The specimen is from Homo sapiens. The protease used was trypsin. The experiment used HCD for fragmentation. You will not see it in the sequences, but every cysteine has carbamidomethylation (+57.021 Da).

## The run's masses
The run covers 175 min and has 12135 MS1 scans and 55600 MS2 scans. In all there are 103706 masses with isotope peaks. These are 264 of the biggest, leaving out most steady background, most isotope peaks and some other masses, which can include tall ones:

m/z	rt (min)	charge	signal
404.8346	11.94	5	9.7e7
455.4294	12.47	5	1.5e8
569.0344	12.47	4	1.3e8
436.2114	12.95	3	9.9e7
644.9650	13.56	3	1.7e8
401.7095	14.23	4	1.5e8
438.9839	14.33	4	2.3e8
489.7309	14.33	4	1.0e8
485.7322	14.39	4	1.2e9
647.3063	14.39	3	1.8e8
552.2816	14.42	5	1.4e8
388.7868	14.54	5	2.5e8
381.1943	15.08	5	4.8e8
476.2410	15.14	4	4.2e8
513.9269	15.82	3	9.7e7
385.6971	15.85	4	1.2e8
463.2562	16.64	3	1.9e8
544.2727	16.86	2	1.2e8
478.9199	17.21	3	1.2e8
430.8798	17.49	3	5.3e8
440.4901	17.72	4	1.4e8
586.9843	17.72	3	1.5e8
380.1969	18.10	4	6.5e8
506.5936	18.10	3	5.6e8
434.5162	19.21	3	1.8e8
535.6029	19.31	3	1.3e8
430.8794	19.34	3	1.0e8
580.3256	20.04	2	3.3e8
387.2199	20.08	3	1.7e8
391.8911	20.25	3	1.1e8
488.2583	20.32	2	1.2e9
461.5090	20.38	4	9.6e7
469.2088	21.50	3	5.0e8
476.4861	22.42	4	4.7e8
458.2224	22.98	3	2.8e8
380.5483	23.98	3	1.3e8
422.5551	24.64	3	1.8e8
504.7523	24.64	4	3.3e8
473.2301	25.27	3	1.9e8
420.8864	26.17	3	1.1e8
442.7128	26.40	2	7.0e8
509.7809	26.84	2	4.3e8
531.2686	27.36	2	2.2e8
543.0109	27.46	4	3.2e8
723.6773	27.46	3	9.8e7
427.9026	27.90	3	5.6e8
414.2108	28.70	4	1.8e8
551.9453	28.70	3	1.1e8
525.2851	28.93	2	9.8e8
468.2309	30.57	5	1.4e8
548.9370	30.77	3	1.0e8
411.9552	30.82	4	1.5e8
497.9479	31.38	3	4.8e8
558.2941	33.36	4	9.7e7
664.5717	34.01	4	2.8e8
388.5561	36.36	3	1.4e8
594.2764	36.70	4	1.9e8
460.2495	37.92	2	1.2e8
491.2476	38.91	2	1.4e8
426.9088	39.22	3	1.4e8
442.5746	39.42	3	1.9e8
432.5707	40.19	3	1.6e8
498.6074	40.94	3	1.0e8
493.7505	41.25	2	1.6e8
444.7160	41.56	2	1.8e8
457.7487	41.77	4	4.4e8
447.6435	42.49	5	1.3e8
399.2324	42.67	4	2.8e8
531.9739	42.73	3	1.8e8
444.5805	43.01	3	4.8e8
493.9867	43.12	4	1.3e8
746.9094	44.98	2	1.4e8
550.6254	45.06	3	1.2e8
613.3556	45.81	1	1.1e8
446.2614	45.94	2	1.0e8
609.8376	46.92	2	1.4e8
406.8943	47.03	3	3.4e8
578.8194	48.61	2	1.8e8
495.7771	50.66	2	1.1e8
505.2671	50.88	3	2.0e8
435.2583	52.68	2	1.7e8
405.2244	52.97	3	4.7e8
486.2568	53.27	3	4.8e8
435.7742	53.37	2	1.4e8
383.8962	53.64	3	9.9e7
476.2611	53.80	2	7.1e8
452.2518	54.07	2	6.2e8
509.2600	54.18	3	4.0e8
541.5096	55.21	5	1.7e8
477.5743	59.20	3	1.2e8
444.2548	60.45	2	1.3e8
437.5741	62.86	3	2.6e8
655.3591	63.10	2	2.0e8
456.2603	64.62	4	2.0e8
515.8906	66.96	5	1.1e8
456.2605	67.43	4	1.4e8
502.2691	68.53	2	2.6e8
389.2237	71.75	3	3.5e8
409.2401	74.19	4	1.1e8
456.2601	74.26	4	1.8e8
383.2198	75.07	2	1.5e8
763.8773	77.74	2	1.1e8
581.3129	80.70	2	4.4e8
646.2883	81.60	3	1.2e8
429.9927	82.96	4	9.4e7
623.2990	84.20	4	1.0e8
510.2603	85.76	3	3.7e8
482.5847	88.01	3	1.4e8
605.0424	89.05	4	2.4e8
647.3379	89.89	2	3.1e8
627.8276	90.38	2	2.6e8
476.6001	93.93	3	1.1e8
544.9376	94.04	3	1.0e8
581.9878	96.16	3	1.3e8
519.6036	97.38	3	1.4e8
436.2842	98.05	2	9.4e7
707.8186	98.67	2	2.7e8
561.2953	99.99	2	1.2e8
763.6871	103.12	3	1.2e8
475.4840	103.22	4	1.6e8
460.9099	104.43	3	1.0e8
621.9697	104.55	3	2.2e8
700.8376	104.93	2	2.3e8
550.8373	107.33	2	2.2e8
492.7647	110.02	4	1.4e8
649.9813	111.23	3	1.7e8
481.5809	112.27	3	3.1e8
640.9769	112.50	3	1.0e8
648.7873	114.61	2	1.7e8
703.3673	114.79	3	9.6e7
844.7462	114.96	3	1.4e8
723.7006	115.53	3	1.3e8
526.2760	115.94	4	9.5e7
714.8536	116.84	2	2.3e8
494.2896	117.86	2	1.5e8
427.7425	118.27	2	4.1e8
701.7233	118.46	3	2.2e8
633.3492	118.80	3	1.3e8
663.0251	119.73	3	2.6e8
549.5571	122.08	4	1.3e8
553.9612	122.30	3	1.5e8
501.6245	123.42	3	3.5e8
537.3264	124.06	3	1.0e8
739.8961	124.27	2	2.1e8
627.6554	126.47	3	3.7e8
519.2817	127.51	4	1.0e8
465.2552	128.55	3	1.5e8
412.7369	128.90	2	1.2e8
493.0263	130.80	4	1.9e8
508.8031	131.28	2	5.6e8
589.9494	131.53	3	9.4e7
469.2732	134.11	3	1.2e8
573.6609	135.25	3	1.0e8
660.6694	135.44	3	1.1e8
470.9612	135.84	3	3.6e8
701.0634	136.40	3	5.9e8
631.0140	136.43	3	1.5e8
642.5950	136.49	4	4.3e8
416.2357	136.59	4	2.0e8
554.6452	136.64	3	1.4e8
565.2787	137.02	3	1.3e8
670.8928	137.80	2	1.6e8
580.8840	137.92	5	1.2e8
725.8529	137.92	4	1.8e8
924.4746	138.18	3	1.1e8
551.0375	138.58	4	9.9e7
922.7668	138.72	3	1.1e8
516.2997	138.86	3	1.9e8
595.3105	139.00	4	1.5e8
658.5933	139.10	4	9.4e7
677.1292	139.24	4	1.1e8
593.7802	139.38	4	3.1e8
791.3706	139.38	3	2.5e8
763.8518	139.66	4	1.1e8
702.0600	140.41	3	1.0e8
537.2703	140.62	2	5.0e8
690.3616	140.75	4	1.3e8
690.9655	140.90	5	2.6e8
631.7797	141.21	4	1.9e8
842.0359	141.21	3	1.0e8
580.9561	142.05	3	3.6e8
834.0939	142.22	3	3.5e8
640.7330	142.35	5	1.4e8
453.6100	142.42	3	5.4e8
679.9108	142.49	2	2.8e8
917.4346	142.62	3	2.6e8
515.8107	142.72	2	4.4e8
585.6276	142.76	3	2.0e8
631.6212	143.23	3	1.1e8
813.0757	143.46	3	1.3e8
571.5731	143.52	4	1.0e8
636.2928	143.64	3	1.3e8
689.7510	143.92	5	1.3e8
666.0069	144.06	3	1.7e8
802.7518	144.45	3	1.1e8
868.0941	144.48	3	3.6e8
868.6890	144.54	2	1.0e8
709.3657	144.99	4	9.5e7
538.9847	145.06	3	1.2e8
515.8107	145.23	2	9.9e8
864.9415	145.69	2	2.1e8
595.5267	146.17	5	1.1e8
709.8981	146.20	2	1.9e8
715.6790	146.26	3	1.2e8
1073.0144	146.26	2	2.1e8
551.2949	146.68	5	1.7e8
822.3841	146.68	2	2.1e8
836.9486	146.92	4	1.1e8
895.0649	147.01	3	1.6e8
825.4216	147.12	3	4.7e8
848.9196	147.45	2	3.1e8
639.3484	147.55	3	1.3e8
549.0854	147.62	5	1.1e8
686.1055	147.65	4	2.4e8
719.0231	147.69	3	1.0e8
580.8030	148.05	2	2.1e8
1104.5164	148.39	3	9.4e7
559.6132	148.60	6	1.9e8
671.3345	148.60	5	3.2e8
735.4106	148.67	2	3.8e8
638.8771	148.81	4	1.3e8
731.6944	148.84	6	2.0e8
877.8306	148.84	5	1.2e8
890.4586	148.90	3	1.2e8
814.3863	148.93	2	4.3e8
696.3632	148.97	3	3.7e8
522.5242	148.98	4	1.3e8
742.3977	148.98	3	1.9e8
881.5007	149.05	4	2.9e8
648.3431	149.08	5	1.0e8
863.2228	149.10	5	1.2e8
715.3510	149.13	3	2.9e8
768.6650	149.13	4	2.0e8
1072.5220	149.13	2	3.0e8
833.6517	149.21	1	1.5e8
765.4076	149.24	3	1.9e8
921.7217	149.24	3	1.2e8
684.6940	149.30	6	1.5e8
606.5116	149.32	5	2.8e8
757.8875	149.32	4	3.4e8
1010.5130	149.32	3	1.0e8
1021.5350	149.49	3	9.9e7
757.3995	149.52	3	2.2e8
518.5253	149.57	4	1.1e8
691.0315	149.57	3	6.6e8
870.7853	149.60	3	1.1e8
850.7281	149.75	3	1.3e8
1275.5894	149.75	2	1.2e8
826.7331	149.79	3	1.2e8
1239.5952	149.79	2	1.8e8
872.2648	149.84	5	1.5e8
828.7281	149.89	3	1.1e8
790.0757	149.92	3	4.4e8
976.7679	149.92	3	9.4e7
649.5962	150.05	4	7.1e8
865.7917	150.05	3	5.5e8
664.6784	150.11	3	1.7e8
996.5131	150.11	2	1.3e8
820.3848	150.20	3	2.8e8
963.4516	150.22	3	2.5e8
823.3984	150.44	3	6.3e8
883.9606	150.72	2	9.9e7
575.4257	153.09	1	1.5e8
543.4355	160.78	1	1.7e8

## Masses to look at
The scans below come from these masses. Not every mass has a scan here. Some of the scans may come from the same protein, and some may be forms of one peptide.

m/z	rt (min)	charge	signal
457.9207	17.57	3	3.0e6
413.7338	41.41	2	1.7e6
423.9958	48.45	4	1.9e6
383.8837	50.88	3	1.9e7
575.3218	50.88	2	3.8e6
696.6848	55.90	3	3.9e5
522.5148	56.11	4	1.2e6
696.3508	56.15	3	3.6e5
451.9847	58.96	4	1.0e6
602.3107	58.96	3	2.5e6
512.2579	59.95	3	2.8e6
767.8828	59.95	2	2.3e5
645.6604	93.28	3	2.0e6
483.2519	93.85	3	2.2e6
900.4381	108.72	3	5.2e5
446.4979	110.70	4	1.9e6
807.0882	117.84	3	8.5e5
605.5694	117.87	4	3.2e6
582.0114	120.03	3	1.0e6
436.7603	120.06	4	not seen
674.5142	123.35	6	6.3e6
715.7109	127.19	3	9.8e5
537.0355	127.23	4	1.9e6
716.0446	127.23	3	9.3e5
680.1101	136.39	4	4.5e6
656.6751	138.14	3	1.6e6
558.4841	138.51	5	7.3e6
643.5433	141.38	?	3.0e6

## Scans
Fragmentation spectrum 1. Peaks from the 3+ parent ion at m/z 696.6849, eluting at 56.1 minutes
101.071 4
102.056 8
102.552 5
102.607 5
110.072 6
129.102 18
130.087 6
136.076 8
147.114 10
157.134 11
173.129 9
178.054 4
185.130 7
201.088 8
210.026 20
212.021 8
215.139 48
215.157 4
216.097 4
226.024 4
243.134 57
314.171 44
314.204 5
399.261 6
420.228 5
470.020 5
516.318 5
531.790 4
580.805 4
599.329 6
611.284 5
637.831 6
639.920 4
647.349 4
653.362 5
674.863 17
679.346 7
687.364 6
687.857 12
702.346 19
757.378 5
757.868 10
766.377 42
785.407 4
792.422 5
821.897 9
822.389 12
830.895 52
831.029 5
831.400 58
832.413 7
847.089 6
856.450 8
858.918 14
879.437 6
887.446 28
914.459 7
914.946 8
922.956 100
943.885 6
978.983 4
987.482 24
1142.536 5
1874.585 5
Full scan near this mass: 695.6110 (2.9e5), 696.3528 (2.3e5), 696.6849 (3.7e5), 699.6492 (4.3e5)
Leading candidate: IEALEQENSELERENRK as its M+1 isotope
ID confidence: 99%
From: Girdin (CCDC88A, Q3V6T2)
Identified fragments: y1 at 147.114, y9^2 at 580.805, y10^2 at 637.831, y11^2 at 702.346, y12^2 at 766.377, y13^2 at 830.895, y14^2 at 887.446, y15^2 at 922.956, y16^2 at 987.482, b2 at 243.134, b3 at 314.171, y1-H2O at 129.102, y1-NH3 at 130.087, y12-H2O^2 at 757.378, y12-NH3^2 at 757.868, y13-H2O^2 at 821.897, y13-NH3^2 at 822.389, a2 at 215.139, int(AL-CO) at 157.134, int(AL) at 185.130, int(EA) at 201.088, imm(Q) at 101.071, imm(E) at 102.056, y13^2+i at 831.400

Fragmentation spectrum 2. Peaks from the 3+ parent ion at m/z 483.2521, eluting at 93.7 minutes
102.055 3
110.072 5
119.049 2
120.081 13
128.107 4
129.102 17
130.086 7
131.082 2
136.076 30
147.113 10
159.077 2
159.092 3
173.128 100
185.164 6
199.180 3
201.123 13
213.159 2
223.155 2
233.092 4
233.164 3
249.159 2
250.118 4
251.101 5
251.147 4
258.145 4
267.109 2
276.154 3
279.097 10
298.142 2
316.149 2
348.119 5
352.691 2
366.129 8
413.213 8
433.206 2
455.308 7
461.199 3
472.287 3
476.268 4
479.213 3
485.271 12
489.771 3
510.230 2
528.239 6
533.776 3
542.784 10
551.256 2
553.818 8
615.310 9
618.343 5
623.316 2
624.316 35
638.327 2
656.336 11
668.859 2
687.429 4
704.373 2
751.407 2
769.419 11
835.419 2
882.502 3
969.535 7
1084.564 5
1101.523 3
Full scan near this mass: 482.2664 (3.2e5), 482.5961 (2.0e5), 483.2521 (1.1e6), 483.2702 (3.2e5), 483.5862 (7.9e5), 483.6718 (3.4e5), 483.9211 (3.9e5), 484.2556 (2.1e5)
Leading candidate: SLYDSLIKDHEK
ID confidence: 99%
From: Girdin (CCDC88A, Q3V6T2)
Identified fragments: y1 at 147.113, y2 at 276.154, y3 at 413.213, y4 at 528.239, y5 at 656.336, y6 at 769.419, y7 at 882.502, y8 at 969.535, y8^2 at 485.271, y9 at 1084.564, y9^2 at 542.784, y10^2 at 624.316, b2 at 201.123, b4 at 479.213, y1-H2O at 129.102, y1-NH3 at 130.086, y2-H2O at 258.145, y4-H2O at 510.230, y5-H2O at 638.327, y6-H2O at 751.407, y8-H2O^2 at 476.268, y9-H2O^2 at 533.776, y10-H2O^2 at 615.310, b4-H2O at 461.199, a2 at 173.128, int(YD-CO) at 251.101, int(HE) at 267.109, int(YD) at 279.097, int(DSL-H2O) at 298.142, int(DSL) at 316.149, int(YDS-H2O) at 348.119, int(YDS) at 366.129, imm(E) at 102.055, imm(H) at 110.072, imm(Y) at 136.076

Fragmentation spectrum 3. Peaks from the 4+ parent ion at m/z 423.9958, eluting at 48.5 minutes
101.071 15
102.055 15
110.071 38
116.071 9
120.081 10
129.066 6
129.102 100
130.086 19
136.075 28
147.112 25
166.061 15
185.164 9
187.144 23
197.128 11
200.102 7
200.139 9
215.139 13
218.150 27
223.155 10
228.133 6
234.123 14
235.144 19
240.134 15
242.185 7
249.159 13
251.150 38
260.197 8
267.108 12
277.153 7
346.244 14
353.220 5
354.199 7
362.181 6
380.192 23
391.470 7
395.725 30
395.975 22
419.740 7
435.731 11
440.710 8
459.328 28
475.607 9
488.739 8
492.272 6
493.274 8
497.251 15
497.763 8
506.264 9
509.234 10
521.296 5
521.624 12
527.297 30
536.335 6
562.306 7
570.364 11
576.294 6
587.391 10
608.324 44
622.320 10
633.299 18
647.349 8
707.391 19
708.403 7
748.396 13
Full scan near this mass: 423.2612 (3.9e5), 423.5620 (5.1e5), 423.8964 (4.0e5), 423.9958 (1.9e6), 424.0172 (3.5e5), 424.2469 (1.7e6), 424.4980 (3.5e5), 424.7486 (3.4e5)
Leading candidate: LHELEKENLQLKAK
ID confidence: 99%
From: Girdin (CCDC88A, Q3V6T2)
Identified fragments: y1 at 147.112, y2 at 218.150, y3 at 346.244, y4 at 459.328, y5 at 587.391, y13^3 at 527.297, y13^4 at 395.725, b2 at 251.150, b3 at 380.192, b4 at 493.274, b5 at 622.320, b8^2 at 497.251, y1-H2O at 129.102, y1-NH3 at 130.086, y2-H2O at 200.139, y5-NH3 at 570.364, b3-H2O at 362.181, b8-NH3^2 at 488.739, a2 at 223.155, precursor-NH3^4 at 419.740, int(HELE) at 509.234, imm(Q) at 101.071, imm(E) at 102.055, imm(H) at 110.071, y13^4+i at 395.975

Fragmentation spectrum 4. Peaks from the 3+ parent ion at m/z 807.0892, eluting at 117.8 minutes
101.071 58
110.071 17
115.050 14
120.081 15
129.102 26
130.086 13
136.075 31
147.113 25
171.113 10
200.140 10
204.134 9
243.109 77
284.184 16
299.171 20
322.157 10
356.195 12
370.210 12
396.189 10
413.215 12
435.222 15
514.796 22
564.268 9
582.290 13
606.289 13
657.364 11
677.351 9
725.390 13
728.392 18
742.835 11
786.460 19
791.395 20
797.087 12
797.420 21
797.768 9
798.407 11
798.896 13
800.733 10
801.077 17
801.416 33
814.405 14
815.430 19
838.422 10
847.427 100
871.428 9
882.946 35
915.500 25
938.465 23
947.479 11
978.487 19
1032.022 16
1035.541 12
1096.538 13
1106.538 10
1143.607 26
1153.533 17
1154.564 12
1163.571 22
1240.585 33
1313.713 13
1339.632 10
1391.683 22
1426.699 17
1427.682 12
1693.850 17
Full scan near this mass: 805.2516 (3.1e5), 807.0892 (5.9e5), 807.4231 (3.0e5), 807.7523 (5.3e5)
Leading candidate: TERLEVSYQGLDIENQRLQK
ID confidence: 99%
From: Girdin (CCDC88A, Q3V6T2)
Identified fragments: y1 at 147.113, y6 at 786.460, y7 at 915.500, y8^2 at 514.796, y9 at 1143.607, y11 at 1313.713, y11^2 at 657.364, b6 at 728.392, b7 at 815.430, b8 at 978.487, b9 at 1106.538, b10 at 1163.571, b10^2 at 582.290, b12 at 1391.683, b16^2 at 938.465, y1-H2O at 129.102, y1-NH3 at 130.086, b7-H2O at 797.420, b7-NH3 at 798.407, precursor-H2O^3 at 801.077, precursor-NH3^3 at 801.416, int(QGL) at 299.171, imm(Q) at 101.071, imm(Y) at 136.075
Further peaks fit a co-eluting peptide: GGQIGLQAPGLSVSGPQGHLESGSGK/3 at m/z 806.75, with b2 at 115.050, y2 at 204.134, b3 at 243.109, b4 at 356.195, b5 at 413.215, y5 at 435.222, y7 at 677.351, b8 at 725.390, y8 at 814.405, y9 at 871.428, y11 at 1096.538, y13 at 1240.585, y15 at 1426.699, y18 at 1693.850

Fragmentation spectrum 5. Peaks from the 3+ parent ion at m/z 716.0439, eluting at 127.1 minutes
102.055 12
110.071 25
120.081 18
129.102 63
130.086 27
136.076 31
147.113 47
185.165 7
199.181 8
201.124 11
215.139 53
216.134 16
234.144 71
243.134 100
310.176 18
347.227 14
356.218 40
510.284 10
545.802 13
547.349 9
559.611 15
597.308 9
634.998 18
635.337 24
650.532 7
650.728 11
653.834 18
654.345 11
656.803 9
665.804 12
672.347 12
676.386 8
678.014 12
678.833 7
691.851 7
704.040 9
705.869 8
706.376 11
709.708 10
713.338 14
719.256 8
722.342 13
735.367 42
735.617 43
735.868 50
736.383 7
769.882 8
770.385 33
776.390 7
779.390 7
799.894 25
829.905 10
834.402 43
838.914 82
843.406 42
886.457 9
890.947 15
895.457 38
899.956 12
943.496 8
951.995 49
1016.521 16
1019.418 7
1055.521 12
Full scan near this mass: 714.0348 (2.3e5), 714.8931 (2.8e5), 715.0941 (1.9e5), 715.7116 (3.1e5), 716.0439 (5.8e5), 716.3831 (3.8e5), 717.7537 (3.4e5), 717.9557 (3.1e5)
Leading candidate: LELLHERQASEYESLISK as its M+1 isotope
ID confidence: 99%
From: Girdin (CCDC88A, Q3V6T2)
Identified fragments: y1 at 147.113, y2 at 234.144, y3 at 347.227, y5 at 547.349, y6 at 676.386, y9 at 1055.521, y12^2 at 705.869, y13^2 at 770.385, y14^2 at 838.914, y15^2 at 895.457, y15^3 at 597.308, y16^2 at 951.995, y16^3 at 634.998, y17^2 at 1016.521, y17^3 at 678.014, b2 at 243.134, b3 at 356.218, b8^2 at 510.284, b9^2 at 545.802, b11^2 at 653.834, b12^2 at 735.367, b13^2 at 799.894, b14^2 at 843.406, b15^2 at 899.956, y1-H2O at 129.102, y1-NH3 at 130.086, y2-H2O at 216.134, y14-H2O^2 at 829.905, y15-H2O^2 at 886.457, b14-H2O^2 at 834.402, b15-H2O^2 at 890.947, a2 at 215.139, precursor-H2O^3 at 709.708, int(SL) at 201.124, imm(E) at 102.055, imm(H) at 110.071, imm(Y) at 136.076, y16^3+i at 635.337, y12^2+i at 706.376, b12^2+i at 735.868

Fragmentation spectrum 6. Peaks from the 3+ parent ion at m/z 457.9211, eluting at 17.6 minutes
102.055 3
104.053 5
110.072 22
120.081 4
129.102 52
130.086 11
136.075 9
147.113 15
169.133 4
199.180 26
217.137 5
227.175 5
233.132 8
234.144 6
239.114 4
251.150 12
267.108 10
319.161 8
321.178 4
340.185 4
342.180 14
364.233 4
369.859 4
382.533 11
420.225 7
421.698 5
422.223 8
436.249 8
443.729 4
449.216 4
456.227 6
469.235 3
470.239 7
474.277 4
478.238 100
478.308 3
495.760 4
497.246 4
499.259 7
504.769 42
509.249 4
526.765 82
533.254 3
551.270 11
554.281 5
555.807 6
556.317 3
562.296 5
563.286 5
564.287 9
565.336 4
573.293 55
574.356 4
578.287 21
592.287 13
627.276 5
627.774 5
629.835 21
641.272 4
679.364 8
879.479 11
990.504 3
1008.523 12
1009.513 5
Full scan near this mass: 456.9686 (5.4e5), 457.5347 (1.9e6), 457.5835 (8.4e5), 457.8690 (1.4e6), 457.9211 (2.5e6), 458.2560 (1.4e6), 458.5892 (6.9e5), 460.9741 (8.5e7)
Leading candidate: ILHESIKETSSK
ID confidence: 99%
From: Girdin (CCDC88A, Q3V6T2)
Identified fragments: y1 at 147.113, y2 at 234.144, y3 at 321.178, y4 at 422.223, y5 at 551.270, y6 at 679.364, y6^2 at 340.185, y8 at 879.479, y9 at 1008.523, y9^2 at 504.769, y10^2 at 573.293, y10^3 at 382.533, y11^2 at 629.835, y11^3 at 420.225, b2 at 227.175, b3 at 364.233, y1-H2O at 129.102, y1-NH3 at 130.086, y5-H2O at 533.254, y9-H2O at 990.504, y9-H2O^2 at 495.760, y10-H2O^2 at 564.287, b5-H2O at 562.296, a2 at 199.180, imm(E) at 102.055, imm(H) at 110.072

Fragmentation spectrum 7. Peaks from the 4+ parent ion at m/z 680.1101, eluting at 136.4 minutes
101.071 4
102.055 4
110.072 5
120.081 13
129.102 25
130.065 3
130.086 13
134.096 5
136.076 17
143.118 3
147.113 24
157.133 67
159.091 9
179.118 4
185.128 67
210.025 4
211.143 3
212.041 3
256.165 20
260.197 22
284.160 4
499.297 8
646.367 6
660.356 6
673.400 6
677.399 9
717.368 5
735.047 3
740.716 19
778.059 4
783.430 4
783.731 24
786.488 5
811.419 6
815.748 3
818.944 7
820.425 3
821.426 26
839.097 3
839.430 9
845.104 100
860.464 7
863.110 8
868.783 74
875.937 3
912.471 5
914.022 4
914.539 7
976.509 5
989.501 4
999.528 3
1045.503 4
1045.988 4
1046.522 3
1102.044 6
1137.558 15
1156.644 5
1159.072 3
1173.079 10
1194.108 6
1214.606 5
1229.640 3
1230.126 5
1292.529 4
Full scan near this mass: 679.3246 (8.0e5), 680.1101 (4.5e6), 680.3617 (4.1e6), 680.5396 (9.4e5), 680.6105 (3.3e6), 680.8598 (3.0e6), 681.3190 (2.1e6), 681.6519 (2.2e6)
Leading candidate: IAALEARLEESTNYNQQLRQELK
ID confidence: 99%
From: Girdin (CCDC88A, Q3V6T2)
Identified fragments: y1 at 147.113, y2 at 260.197, y5 at 673.400, y6 at 786.488, y7 at 914.539, y9 at 1156.644, y10^2 at 660.356, y13^2 at 811.419, y14^2 at 875.937, y18^3 at 740.716, y19^3 at 783.731, y20^3 at 821.426, y21^3 at 845.104, y22^3 at 868.783, b2 at 185.128, b3 at 256.165, y1-H2O at 129.102, y1-NH3 at 130.086, a2 at 157.133, imm(Q) at 101.071, imm(E) at 102.055, imm(Y) at 136.076

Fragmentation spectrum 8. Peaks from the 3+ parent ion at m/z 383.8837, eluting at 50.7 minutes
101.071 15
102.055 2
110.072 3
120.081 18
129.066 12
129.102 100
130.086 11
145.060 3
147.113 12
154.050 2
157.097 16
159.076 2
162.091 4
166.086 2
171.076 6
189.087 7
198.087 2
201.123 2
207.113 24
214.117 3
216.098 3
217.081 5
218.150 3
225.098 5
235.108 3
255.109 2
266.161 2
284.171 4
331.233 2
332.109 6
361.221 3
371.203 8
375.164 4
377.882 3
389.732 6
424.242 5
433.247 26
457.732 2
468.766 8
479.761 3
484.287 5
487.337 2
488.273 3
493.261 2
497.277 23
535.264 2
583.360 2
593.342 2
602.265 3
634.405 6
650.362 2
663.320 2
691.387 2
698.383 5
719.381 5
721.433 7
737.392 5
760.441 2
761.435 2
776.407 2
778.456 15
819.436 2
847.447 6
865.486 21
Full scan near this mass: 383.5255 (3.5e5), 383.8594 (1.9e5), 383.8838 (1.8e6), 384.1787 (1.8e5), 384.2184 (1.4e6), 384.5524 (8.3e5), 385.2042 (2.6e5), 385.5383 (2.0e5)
Leading candidate: GVGASGSFRLAK
ID confidence: 99%
From: Histone H1.0 (H1-0, P07305)
Identified fragments: y1 at 147.113, y2 at 218.150, y3 at 331.233, y4 at 487.337, y5 at 634.405, y6 at 721.433, y6^2 at 361.221, y7 at 778.456, y7^2 at 389.732, y8 at 865.486, y8^2 at 433.247, y9^2 at 468.766, y10^2 at 497.277, b2 at 157.097, b3 at 214.117, y1-NH3 at 130.086, y2-NH3 at 201.123, y7-H2O at 760.441, y7-NH3 at 761.435, y8-H2O^2 at 424.242, y10-H2O^2 at 488.273, b11-H2O^2 at 493.261, a2 at 129.102, precursor-H2O^3 at 377.882, int(GA-CO) at 101.071, int(GA) at 129.066, int(SG) at 145.060, int(AS) at 159.076, int(GAS-H2O) at 198.087, int(GAS) at 216.098, imm(F) at 120.081
Further peaks fit a co-eluting peptide: SFSEDVISHK/3 at m/z 383.52, with b2 at 235.108, y2 at 284.171, y3 at 371.203, y4 at 484.287, y5 at 583.360, y6 at 698.383

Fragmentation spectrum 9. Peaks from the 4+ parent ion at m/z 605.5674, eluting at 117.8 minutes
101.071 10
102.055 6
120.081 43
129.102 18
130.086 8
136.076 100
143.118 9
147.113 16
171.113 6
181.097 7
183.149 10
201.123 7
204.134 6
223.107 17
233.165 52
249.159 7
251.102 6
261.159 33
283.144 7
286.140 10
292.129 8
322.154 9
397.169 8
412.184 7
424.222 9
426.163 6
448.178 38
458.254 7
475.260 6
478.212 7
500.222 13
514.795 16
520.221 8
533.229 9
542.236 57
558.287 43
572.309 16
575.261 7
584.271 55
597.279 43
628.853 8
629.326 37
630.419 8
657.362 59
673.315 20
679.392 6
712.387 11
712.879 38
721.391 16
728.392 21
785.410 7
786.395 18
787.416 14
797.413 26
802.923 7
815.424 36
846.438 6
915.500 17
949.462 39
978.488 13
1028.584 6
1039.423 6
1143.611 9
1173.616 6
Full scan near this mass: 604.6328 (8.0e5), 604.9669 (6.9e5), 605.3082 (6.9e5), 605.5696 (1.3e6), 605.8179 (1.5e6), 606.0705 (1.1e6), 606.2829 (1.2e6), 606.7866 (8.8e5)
Same neutral mass as scan 4, in a different charge state and at about the same time. Shared peaks include that scan's b6, b7, b8, y1, y7, y8^2, y9 and y11^2.
Leading candidate: TERLEVSYQGLDIENQRLQK
ID confidence: 99%
From: Girdin (CCDC88A, Q3V6T2)
Identified fragments: y1 at 147.113, y7 at 915.500, y7^2 at 458.254, y8 at 1028.584, y8^2 at 514.795, y9 at 1143.611, y9^2 at 572.309, y10^2 at 628.853, y11^2 at 657.362, y12^2 at 721.391, y13^2 at 802.923, y14^2 at 846.438, b5 at 629.326, b6 at 728.392, b7 at 815.424, b8 at 978.488, y1-H2O at 129.102, y1-NH3 at 130.086, y12-H2O^2 at 712.387, y12-NH3^2 at 712.879, b7-H2O at 797.413, int(GLD) at 286.140, imm(Q) at 101.071, imm(E) at 102.055, imm(Y) at 136.076

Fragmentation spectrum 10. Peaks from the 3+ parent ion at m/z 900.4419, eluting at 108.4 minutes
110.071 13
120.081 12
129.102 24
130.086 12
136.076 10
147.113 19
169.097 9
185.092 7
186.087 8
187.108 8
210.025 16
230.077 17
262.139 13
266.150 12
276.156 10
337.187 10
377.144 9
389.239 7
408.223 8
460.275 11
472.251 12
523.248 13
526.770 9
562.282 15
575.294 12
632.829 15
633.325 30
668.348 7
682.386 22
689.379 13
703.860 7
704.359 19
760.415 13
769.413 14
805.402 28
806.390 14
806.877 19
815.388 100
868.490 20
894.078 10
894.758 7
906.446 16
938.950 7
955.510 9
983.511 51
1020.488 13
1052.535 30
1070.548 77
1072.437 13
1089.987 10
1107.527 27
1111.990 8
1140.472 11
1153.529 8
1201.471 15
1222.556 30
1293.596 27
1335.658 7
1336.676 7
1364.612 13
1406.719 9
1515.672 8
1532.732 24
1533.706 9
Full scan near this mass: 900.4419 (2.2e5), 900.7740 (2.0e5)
Leading candidate: DSRLPISVDSPPAAADSNTTAASNVDK
ID confidence: 99%
From: Girdin (CCDC88A, Q3V6T2)
Identified fragments: y1 at 147.113, y2 at 262.139, y5 at 562.282, y6 at 633.325, y7 at 704.359, y8 at 805.402, y9 at 906.446, y10 at 1020.488, y11 at 1107.527, y12 at 1222.556, y13 at 1293.596, y14 at 1364.612, y16 at 1532.732, y17^2 at 815.388, b4 at 472.251, b6 at 682.386, b7 at 769.413, b8 at 868.490, b9 at 983.511, b10 at 1070.548, b12^2 at 632.829, b13^2 at 668.348, b14 at 1406.719, b14^2 at 703.860, y1-H2O at 129.102, y1-NH3 at 130.086, y16-NH3 at 1515.672, y17-H2O^2 at 806.390, y17-NH3^2 at 806.877, b5-H2O^2 at 276.156, b10-H2O at 1052.535, b10-H2O^2 at 526.770, b11-H2O^2 at 575.294, b19-H2O^2 at 938.950, precursor-NH3^3 at 894.758, int(PA) at 169.097, int(SP) at 185.092, int(SV) at 187.108, int(PPA) at 266.150, int(PPAA) at 337.187, int(PPAAA) at 408.223, int(PPAAAD) at 523.248

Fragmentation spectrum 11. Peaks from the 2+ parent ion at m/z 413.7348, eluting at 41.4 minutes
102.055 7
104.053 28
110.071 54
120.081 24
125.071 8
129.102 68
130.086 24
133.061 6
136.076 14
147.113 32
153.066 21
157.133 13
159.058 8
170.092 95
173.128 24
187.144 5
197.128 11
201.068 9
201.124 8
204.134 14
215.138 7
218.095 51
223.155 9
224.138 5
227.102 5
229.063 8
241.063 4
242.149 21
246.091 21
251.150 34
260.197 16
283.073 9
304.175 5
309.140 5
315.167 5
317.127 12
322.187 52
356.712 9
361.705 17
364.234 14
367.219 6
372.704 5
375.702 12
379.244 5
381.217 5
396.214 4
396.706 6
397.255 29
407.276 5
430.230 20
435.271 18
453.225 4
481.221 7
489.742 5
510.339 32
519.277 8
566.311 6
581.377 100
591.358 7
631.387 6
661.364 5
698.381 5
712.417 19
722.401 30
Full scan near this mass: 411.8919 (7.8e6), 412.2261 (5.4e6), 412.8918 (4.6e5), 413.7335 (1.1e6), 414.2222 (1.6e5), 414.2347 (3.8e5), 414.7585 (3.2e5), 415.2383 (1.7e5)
Leading candidate: NMALHLK
ID confidence: 99%
From: Girdin (CCDC88A, Q3V6T2)
Identified fragments: y1 at 147.113, y2 at 260.197, y3 at 397.255, y4 at 510.339, y5 at 581.377, y6 at 712.417, y6^2 at 356.712, b2 at 246.091, b3 at 317.127, y1-H2O at 129.102, y1-NH3 at 130.086, y3-H2O at 379.244, b2-NH3 at 229.063, a2 at 218.095, int(ALH) at 322.187, int(LHL) at 364.234, int(ALHL) at 435.271, int(MALH) at 453.225, imm(M) at 104.053, imm(H) at 110.071

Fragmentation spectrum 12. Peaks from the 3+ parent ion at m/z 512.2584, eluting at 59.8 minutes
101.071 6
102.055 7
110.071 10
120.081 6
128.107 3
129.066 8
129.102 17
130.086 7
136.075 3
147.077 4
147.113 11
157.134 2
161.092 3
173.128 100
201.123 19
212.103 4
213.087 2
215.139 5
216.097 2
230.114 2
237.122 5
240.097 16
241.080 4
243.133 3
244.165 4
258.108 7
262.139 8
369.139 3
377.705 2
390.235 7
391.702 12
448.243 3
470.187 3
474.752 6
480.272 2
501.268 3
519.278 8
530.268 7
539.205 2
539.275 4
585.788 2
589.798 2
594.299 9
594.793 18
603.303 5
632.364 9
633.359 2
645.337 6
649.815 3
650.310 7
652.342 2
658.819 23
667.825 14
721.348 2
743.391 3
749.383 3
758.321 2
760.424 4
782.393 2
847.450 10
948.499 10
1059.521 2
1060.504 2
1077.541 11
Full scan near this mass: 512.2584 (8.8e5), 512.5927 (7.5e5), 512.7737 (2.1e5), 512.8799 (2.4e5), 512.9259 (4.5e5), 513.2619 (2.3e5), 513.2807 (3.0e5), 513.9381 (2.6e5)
Leading candidate: SLEQETSQLEKDK
ID confidence: 99%
From: Girdin (CCDC88A, Q3V6T2)
Identified fragments: y1 at 147.113, y2 at 262.139, y3 at 390.235, y4 at 519.278, y5 at 632.364, y6 at 760.424, y7 at 847.450, y8 at 948.499, y8^2 at 474.752, y9 at 1077.541, y9^2 at 539.275, y10^2 at 603.303, y11^2 at 667.825, b2 at 201.123, y1-H2O at 129.102, y1-NH3 at 130.086, y4-H2O at 501.268, y6-NH3 at 743.391, y9-H2O at 1059.521, y9-H2O^2 at 530.268, y10-H2O^2 at 594.299, y10-NH3^2 at 594.793, y11-H2O^2 at 658.819, b7-NH3 at 758.321, a2 at 173.128, int(LE-CO) at 215.139, int(SQ) at 216.097, int(EQ-CO) at 230.114, int(EQ-H2O) at 240.097, int(LE) at 243.133, int(EQ) at 258.108, imm(Q) at 101.071, imm(E) at 102.055

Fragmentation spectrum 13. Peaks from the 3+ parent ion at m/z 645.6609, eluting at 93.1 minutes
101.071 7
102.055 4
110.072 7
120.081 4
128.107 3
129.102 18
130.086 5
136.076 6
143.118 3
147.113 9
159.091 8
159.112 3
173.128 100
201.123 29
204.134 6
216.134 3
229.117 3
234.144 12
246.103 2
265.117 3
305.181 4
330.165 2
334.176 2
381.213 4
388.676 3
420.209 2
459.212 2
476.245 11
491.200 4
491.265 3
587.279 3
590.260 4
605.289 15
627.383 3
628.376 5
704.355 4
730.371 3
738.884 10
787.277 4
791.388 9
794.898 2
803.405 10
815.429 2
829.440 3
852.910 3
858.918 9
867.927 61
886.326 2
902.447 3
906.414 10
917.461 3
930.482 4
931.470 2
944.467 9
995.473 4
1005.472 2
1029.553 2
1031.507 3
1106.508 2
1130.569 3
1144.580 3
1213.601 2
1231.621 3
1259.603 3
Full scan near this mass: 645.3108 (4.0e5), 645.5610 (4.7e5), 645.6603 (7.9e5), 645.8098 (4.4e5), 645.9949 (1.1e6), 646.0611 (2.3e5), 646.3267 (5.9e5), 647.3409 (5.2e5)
Leading candidate: TVEELRTTVDSVEGNASK
ID confidence: 99%
From: Girdin (CCDC88A, Q3V6T2)
Identified fragments: y1 at 147.113, y2 at 234.144, y3 at 305.181, y5 at 476.245, y6 at 605.289, y7 at 704.355, y8 at 791.388, y9 at 906.414, y14^2 at 738.884, y15^2 at 803.405, y16^2 at 867.927, y17^2 at 917.461, b2 at 201.123, b3 at 330.165, b4 at 459.212, b7 at 829.440, b8 at 930.482, b9 at 1029.553, b10 at 1144.580, b11 at 1231.621, b13^2 at 730.371, y1-H2O at 129.102, y1-NH3 at 130.086, y2-H2O at 216.134, y6-H2O at 587.279, y15-NH3^2 at 794.898, y16-H2O^2 at 858.918, b11-H2O at 1213.601, a2 at 173.128, int(VE) at 229.117, imm(E) at 102.055

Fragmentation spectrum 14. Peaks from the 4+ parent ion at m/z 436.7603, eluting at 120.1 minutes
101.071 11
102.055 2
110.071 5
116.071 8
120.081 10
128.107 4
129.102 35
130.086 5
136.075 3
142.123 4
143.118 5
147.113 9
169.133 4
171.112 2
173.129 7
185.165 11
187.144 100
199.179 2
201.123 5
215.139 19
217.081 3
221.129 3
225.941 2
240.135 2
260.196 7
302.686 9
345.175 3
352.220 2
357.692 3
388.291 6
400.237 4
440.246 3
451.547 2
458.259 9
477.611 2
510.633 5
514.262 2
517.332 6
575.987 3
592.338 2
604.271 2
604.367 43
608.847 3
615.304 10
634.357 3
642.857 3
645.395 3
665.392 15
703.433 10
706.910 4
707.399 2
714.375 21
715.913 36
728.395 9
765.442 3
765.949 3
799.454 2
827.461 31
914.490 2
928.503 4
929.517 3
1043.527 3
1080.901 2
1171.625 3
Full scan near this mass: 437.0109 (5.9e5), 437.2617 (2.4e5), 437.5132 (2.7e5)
Leading candidate: TLVTLREDLVSEKLK
ID confidence: 99%
From: Girdin (CCDC88A, Q3V6T2)
Identified fragments: y1 at 147.113, y2 at 260.196, y3 at 388.291, y4 at 517.332, y5 at 604.367, y5^2 at 302.686, y6 at 703.433, y6^2 at 352.220, y10^2 at 608.847, y11^2 at 665.392, y12^2 at 715.913, y12^3 at 477.611, y13^2 at 765.442, y13^3 at 510.633, b2 at 215.139, b8 at 928.503, b14^2 at 799.454, y1-H2O at 129.102, y1-NH3 at 130.086, y12-H2O^2 at 706.910, y12-NH3^2 at 707.399, a2 at 187.144, int(VT-CO) at 173.129, int(VT) at 201.123, int(SE) at 217.081, int(SEK) at 345.175, int(SEKL) at 458.259, int(LRED) at 514.262, imm(E) at 102.055, y13^2+i at 765.949

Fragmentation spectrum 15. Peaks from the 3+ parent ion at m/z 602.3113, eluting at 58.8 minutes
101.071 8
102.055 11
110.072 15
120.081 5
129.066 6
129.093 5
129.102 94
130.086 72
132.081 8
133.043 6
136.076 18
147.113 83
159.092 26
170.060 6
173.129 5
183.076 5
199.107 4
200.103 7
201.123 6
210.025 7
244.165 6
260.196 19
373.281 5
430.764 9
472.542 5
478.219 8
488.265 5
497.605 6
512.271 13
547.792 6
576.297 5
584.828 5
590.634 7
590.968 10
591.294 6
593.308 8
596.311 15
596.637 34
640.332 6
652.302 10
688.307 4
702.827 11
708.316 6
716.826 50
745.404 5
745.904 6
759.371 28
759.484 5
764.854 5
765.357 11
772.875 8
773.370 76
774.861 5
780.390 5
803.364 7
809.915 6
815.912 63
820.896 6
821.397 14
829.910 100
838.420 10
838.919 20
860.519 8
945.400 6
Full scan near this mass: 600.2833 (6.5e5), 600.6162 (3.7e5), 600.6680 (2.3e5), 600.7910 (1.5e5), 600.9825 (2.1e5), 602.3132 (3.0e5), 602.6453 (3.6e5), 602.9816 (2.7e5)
Leading candidate: WERESQETTRELLK
ID confidence: 99%
From: Girdin (CCDC88A, Q3V6T2)
Identified fragments: y1 at 147.113, y2 at 260.196, y3 at 373.281, y6 at 759.484, y7 at 860.519, y7^2 at 430.764, y12^2 at 745.404, y13^2 at 809.915, b5 at 688.307, b7 at 945.400, b10^2 at 652.302, b11^2 at 716.826, b12^2 at 773.370, b13^2 at 829.910, y1-H2O at 129.102, y1-NH3 at 130.086, b11-NH3^2 at 708.316, b12-NH3^2 at 764.854, b13-H2O^2 at 820.896, b13-NH3^2 at 821.397, precursor-H2O^3 at 596.311, precursor-NH3^3 at 596.637, imm(Q) at 101.071, imm(E) at 102.055, imm(W) at 159.092, y12^2+i at 745.904

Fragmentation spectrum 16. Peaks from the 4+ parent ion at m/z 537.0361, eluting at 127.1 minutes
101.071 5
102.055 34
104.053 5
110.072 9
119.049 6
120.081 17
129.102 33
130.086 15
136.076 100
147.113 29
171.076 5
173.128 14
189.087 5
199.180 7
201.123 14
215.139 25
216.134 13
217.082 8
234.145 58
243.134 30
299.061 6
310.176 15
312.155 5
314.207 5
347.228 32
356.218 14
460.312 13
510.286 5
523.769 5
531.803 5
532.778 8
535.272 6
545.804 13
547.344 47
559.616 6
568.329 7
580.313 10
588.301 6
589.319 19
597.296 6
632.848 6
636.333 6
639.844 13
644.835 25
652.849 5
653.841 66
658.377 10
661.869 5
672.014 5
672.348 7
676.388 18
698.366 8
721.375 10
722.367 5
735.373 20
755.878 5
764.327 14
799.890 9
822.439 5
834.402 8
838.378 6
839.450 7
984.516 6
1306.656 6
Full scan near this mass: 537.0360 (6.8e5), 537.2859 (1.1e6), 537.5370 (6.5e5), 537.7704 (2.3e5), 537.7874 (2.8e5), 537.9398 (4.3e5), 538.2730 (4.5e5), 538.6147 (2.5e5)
Leading candidate: LELLHERQASEYESLISK
ID confidence: 99%
From: Girdin (CCDC88A, Q3V6T2)
Identified fragments: y1 at 147.113, y2 at 234.145, y3 at 347.228, y4 at 460.312, y5 at 547.344, y6 at 676.388, y7 at 839.450, y14^3 at 559.616, b2 at 243.134, b3 at 356.218, b8^2 at 510.286, b9^2 at 545.804, b10^2 at 589.319, b11^2 at 653.841, b12^2 at 735.373, b13^2 at 799.890, y1-H2O at 129.102, y1-NH3 at 130.086, y2-H2O at 216.134, y6-H2O at 658.377, b10-H2O^2 at 580.313, b11-H2O^2 at 644.835, b14-H2O^2 at 834.402, a2 at 215.139, precursor-NH3^4 at 532.778, int(SL-CO) at 173.128, int(SE-CO) at 189.087, int(SL) at 201.123, int(SE) at 217.082, int(SLI) at 314.207, imm(Q) at 101.071, imm(E) at 102.055, imm(H) at 110.072, imm(Y) at 136.076

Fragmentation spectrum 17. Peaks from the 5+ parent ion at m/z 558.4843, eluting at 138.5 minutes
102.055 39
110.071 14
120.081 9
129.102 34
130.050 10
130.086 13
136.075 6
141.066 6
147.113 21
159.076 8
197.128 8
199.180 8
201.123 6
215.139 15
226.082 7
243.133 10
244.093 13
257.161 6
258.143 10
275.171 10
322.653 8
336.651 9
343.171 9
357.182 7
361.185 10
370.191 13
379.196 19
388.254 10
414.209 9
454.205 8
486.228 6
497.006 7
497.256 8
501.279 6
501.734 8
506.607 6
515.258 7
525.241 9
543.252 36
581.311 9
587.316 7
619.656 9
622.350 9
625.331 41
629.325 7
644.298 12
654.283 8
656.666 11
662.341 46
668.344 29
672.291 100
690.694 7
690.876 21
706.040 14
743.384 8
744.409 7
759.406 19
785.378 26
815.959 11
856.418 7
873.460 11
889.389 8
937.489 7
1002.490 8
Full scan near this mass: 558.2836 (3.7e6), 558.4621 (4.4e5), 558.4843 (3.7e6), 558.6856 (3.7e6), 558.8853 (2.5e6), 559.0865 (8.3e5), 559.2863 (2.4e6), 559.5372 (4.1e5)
Leading candidate: GERAEELENELHHLEKENELLQK as its M+1 isotope
ID confidence: 99%
From: Girdin (CCDC88A, Q3V6T2)
Identified fragments: y1 at 147.113, y2 at 275.171, y3 at 388.254, y7 at 873.460, y10^2 at 622.350, y11^2 at 690.876, y12^2 at 759.406, y12^3 at 506.607, y14^3 at 587.316, y15^2 at 937.489, y15^3 at 625.331, y16^3 at 668.344, y17^3 at 706.040, b3 at 343.171, b4 at 414.209, b5 at 543.252, b6 at 672.291, b6^2 at 336.651, b7 at 785.378, y1-H2O at 129.102, y1-NH3 at 130.086, y2-H2O at 257.161, y2-NH3 at 258.143, b5-H2O at 525.241, b6-H2O at 654.283, a2 at 159.076, a5 at 515.258, a6 at 644.298, int(EL-CO) at 215.139, int(EN-H2O) at 226.082, int(EL) at 243.133, int(EN) at 244.093, int(ERAE) at 486.228, imm(E) at 102.055, imm(H) at 110.071

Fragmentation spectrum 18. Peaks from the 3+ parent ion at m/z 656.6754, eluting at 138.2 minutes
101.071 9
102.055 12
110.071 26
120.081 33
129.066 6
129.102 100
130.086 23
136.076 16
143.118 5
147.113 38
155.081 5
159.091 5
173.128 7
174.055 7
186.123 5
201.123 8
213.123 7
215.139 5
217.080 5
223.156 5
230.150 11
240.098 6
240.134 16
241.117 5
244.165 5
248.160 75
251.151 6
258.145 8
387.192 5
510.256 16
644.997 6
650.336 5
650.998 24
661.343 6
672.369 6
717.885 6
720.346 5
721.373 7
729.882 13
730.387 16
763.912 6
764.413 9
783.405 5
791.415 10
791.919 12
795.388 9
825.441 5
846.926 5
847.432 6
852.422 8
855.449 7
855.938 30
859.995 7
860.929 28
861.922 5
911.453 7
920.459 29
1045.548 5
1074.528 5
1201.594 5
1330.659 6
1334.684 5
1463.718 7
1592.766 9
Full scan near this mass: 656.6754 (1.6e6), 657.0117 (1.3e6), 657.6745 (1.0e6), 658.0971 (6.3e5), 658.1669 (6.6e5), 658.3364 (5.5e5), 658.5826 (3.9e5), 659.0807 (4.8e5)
Leading candidate: KEEFIERIQGLDFDTK
ID confidence: 99%
From: Girdin (CCDC88A, Q3V6T2)
Identified fragments: y1 at 147.113, y2 at 248.160, y4 at 510.256, y7 at 795.388, y11^2 at 661.343, y12^2 at 717.885, y13^2 at 791.415, y14^2 at 855.938, y15^2 at 920.459, b2 at 258.145, b11^2 at 672.369, b12^2 at 729.882, b14^2 at 860.929, b15^2 at 911.453, y1-H2O at 129.102, y1-NH3 at 130.086, y14-H2O^2 at 846.926, y14-NH3^2 at 847.432, b2-H2O at 240.134, b2-NH3 at 241.117, b12-NH3^2 at 721.373, b14-NH3^2 at 852.422, a2 at 230.150, precursor-NH3^3 at 650.998, int(DT) at 217.080, imm(Q) at 101.071, imm(E) at 102.055, imm(F) at 120.081, b12^2+i at 730.387, y13^2+i at 791.919

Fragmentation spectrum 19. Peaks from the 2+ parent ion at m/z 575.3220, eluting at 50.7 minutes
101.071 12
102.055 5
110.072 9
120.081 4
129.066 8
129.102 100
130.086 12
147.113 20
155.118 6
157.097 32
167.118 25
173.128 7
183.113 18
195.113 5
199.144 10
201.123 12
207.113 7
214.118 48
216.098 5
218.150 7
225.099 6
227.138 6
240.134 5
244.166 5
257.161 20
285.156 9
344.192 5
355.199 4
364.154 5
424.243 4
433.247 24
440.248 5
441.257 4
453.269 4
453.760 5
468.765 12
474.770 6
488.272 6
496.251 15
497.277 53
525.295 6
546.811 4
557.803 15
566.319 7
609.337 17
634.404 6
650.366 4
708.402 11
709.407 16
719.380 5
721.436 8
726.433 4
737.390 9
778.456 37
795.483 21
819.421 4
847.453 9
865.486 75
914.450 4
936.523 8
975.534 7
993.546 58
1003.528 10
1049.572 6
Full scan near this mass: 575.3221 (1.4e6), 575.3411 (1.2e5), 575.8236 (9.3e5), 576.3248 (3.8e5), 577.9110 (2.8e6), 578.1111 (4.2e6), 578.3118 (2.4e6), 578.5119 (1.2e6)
The same neutral mass as scan 8, at another charge and at about the same time. Recurring here: scan 8's y2, y5, y6, y7, y8, y8^2, y9^2 and y10^2.
Leading candidate: GVGASGSFRLAK
ID confidence: 99%
From: Histone H1.0 (H1-0, P07305)
Identified fragments: y1 at 147.113, y2 at 218.150, y5 at 634.404, y6 at 721.436, y7 at 778.456, y8 at 865.486, y8^2 at 433.247, y9 at 936.523, y9^2 at 468.765, y10 at 993.546, y10^2 at 497.277, y11^2 at 546.811, b2 at 157.097, b3 at 214.118, b4 at 285.156, b11 at 1003.528, y1-NH3 at 130.086, y2-NH3 at 201.123, y8-H2O^2 at 424.243, y10-H2O at 975.534, y10-H2O^2 at 488.272, a2 at 129.102, a4 at 257.161, precursor-H2O^2 at 566.319, int(GA-CO) at 101.071, int(GA) at 129.066, int(GAS) at 216.098, imm(F) at 120.081

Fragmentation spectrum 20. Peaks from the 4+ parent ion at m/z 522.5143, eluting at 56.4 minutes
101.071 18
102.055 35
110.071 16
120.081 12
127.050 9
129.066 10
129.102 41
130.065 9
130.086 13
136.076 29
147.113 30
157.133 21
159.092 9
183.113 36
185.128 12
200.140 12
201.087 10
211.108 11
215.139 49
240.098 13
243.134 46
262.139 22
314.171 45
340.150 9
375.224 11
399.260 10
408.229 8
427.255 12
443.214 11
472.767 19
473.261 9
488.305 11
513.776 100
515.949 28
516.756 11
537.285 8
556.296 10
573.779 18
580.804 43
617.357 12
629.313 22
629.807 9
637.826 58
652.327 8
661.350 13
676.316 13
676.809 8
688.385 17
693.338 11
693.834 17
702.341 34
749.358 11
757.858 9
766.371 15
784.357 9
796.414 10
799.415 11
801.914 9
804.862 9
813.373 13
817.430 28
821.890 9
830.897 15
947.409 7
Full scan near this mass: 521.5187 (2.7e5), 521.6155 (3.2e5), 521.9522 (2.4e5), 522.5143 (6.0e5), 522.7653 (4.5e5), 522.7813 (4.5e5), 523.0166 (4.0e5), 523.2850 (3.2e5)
Leading candidate: IEALEQENSELERENRK
ID confidence: 99%
From: Girdin (CCDC88A, Q3V6T2)
Identified fragments: y1 at 147.113, y7^2 at 472.767, y8^2 at 537.285, y9^2 at 580.804, y10^2 at 637.826, y11^2 at 702.341, y12^2 at 766.371, y13^2 at 830.897, b2 at 243.134, b3 at 314.171, b4 at 427.255, b5 at 556.296, y1-H2O at 129.102, y1-NH3 at 130.086, y10-NH3^2 at 629.313, y11-H2O^2 at 693.338, y11-NH3^2 at 693.834, y12-NH3^2 at 757.858, y13-H2O^2 at 821.890, a2 at 215.139, a4 at 399.260, int(EALE) at 443.214, imm(Q) at 101.071, imm(E) at 102.055

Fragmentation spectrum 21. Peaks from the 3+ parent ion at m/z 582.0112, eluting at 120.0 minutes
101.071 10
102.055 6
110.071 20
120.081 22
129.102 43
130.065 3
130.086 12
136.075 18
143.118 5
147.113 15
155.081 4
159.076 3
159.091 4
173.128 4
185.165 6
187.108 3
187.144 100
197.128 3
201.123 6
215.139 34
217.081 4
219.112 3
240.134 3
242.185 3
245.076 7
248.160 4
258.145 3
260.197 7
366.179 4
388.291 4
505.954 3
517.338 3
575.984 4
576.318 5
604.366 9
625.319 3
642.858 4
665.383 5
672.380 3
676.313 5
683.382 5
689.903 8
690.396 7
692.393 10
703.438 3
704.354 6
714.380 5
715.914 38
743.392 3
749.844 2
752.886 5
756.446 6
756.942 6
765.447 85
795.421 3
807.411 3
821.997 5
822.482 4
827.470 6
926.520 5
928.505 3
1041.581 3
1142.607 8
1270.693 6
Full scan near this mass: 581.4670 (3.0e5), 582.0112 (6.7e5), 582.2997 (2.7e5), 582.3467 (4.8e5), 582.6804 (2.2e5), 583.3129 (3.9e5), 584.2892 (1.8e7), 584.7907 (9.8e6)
Same neutral mass as scan 14, at another charge and at about the same time. Shared peaks include that scan's y2, y3, y4, y5, y6, y11^2, y12^2 and y13^2.
Leading candidate: TLVTLREDLVSEKLK
ID confidence: 99%
From: Girdin (CCDC88A, Q3V6T2)
Identified fragments: y1 at 147.113, y2 at 260.197, y3 at 388.291, y4 at 517.338, y5 at 604.366, y6 at 703.438, y11^2 at 665.383, y12^2 at 715.914, y13^2 at 765.447, y14^2 at 821.997, b2 at 215.139, b8 at 928.505, y1-H2O at 129.102, y1-NH3 at 130.086, y2-H2O at 242.185, y13-H2O^2 at 756.446, y13-NH3^2 at 756.942, b2-H2O at 197.128, a2 at 187.144, int(VT-CO) at 173.128, int(VS) at 187.108, int(VT) at 201.123, int(SE) at 217.081, int(EK-H2O) at 240.134, int(ED) at 245.076, int(EK) at 258.145, imm(E) at 102.055

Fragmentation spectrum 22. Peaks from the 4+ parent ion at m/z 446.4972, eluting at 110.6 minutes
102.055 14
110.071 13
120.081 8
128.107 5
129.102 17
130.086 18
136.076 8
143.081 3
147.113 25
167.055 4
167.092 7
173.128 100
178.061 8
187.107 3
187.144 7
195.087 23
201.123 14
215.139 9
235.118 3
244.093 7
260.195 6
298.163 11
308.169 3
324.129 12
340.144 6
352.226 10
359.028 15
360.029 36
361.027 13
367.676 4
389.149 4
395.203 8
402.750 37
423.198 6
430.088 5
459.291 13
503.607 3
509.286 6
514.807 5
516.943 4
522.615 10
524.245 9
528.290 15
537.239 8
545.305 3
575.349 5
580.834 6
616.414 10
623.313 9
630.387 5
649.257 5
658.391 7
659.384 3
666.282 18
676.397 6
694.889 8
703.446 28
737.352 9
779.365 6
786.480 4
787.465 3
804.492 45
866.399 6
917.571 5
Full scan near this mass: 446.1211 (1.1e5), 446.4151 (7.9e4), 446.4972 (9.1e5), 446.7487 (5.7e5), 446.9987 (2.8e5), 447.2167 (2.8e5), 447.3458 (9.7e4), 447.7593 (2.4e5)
Leading candidate: SLGHEVNELTSSRLLK
ID confidence: 99%
From: Girdin (CCDC88A, Q3V6T2)
Identified fragments: y1 at 147.113, y2 at 260.195, y3^2 at 187.144, y5 at 616.414, y6 at 703.446, y6^2 at 352.226, y7 at 804.492, y7^2 at 402.750, y8 at 917.571, y8^2 at 459.291, y10^2 at 580.834, y12^2 at 694.889, y13^3 at 509.286, y14^3 at 528.290, b2 at 201.123, b4 at 395.203, b5 at 524.245, b6 at 623.313, b7 at 737.352, b8 at 866.399, y1-H2O at 129.102, y1-NH3 at 130.086, y7-H2O at 786.480, y7-NH3 at 787.465, y9-H2O^2 at 514.807, a2 at 173.128, int(GH-CO) at 167.092, int(GH) at 195.087, int(LT) at 215.139, int(NE) at 244.093, int(LGH) at 308.169, int(GHE) at 324.129, int(GHEV) at 423.198, imm(E) at 102.055, imm(H) at 110.071

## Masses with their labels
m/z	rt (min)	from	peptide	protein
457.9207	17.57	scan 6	ILHESIKETSSK	CCDC88A
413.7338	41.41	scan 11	NMALHLK	CCDC88A
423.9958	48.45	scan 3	LHELEKENLQLKAK	CCDC88A
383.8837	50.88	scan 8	GVGASGSFRLAK	H1-0
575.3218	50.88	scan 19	GVGASGSFRLAK	H1-0
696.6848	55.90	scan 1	IEALEQENSELERENRK as its M+1 isotope	CCDC88A
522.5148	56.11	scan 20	IEALEQENSELERENRK	CCDC88A
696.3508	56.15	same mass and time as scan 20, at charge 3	IEALEQENSELERENRK	CCDC88A
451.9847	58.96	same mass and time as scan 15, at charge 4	WERESQETTRELLK	CCDC88A
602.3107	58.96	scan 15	WERESQETTRELLK	CCDC88A
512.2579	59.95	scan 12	SLEQETSQLEKDK	CCDC88A
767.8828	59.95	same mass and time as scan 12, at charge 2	SLEQETSQLEKDK	CCDC88A
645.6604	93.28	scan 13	TVEELRTTVDSVEGNASK	CCDC88A
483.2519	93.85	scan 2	SLYDSLIKDHEK	CCDC88A
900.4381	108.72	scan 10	DSRLPISVDSPPAAADSNTTAASNVDK	CCDC88A
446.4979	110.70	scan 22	SLGHEVNELTSSRLLK	CCDC88A
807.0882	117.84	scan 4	TERLEVSYQGLDIENQRLQK	CCDC88A
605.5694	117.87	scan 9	TERLEVSYQGLDIENQRLQK	CCDC88A
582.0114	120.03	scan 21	TLVTLREDLVSEKLK	CCDC88A
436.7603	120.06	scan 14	TLVTLREDLVSEKLK	CCDC88A
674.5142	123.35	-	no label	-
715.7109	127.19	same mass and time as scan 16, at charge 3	LELLHERQASEYESLISK	CCDC88A
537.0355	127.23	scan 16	LELLHERQASEYESLISK	CCDC88A
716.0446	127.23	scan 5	LELLHERQASEYESLISK as its M+1 isotope	CCDC88A
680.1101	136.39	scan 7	IAALEARLEESTNYNQQLRQELK	CCDC88A
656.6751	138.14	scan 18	KEEFIERIQGLDFDTK	CCDC88A
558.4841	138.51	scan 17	GERAEELENELHHLEKENELLQK as its M+1 isotope	CCDC88A
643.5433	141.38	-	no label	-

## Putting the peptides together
- Scans 1, 2, 3, 4, 5, 6, 7, 9, 10, 11, 12, 13, 14, 15, 16, 17, 18, 20, 21 and 22: 16 peptides of Girdin (CCDC88A, Q3V6T2). These scans cover residues 138-153, 192-198, 377-390, 449-464, 475-492, 591-602, 624-646, 658-674, 751-770, 819-831, 903-917, 976-998, 1030-1043, 1151-1180 and 1828-1854 of its 1871 residues.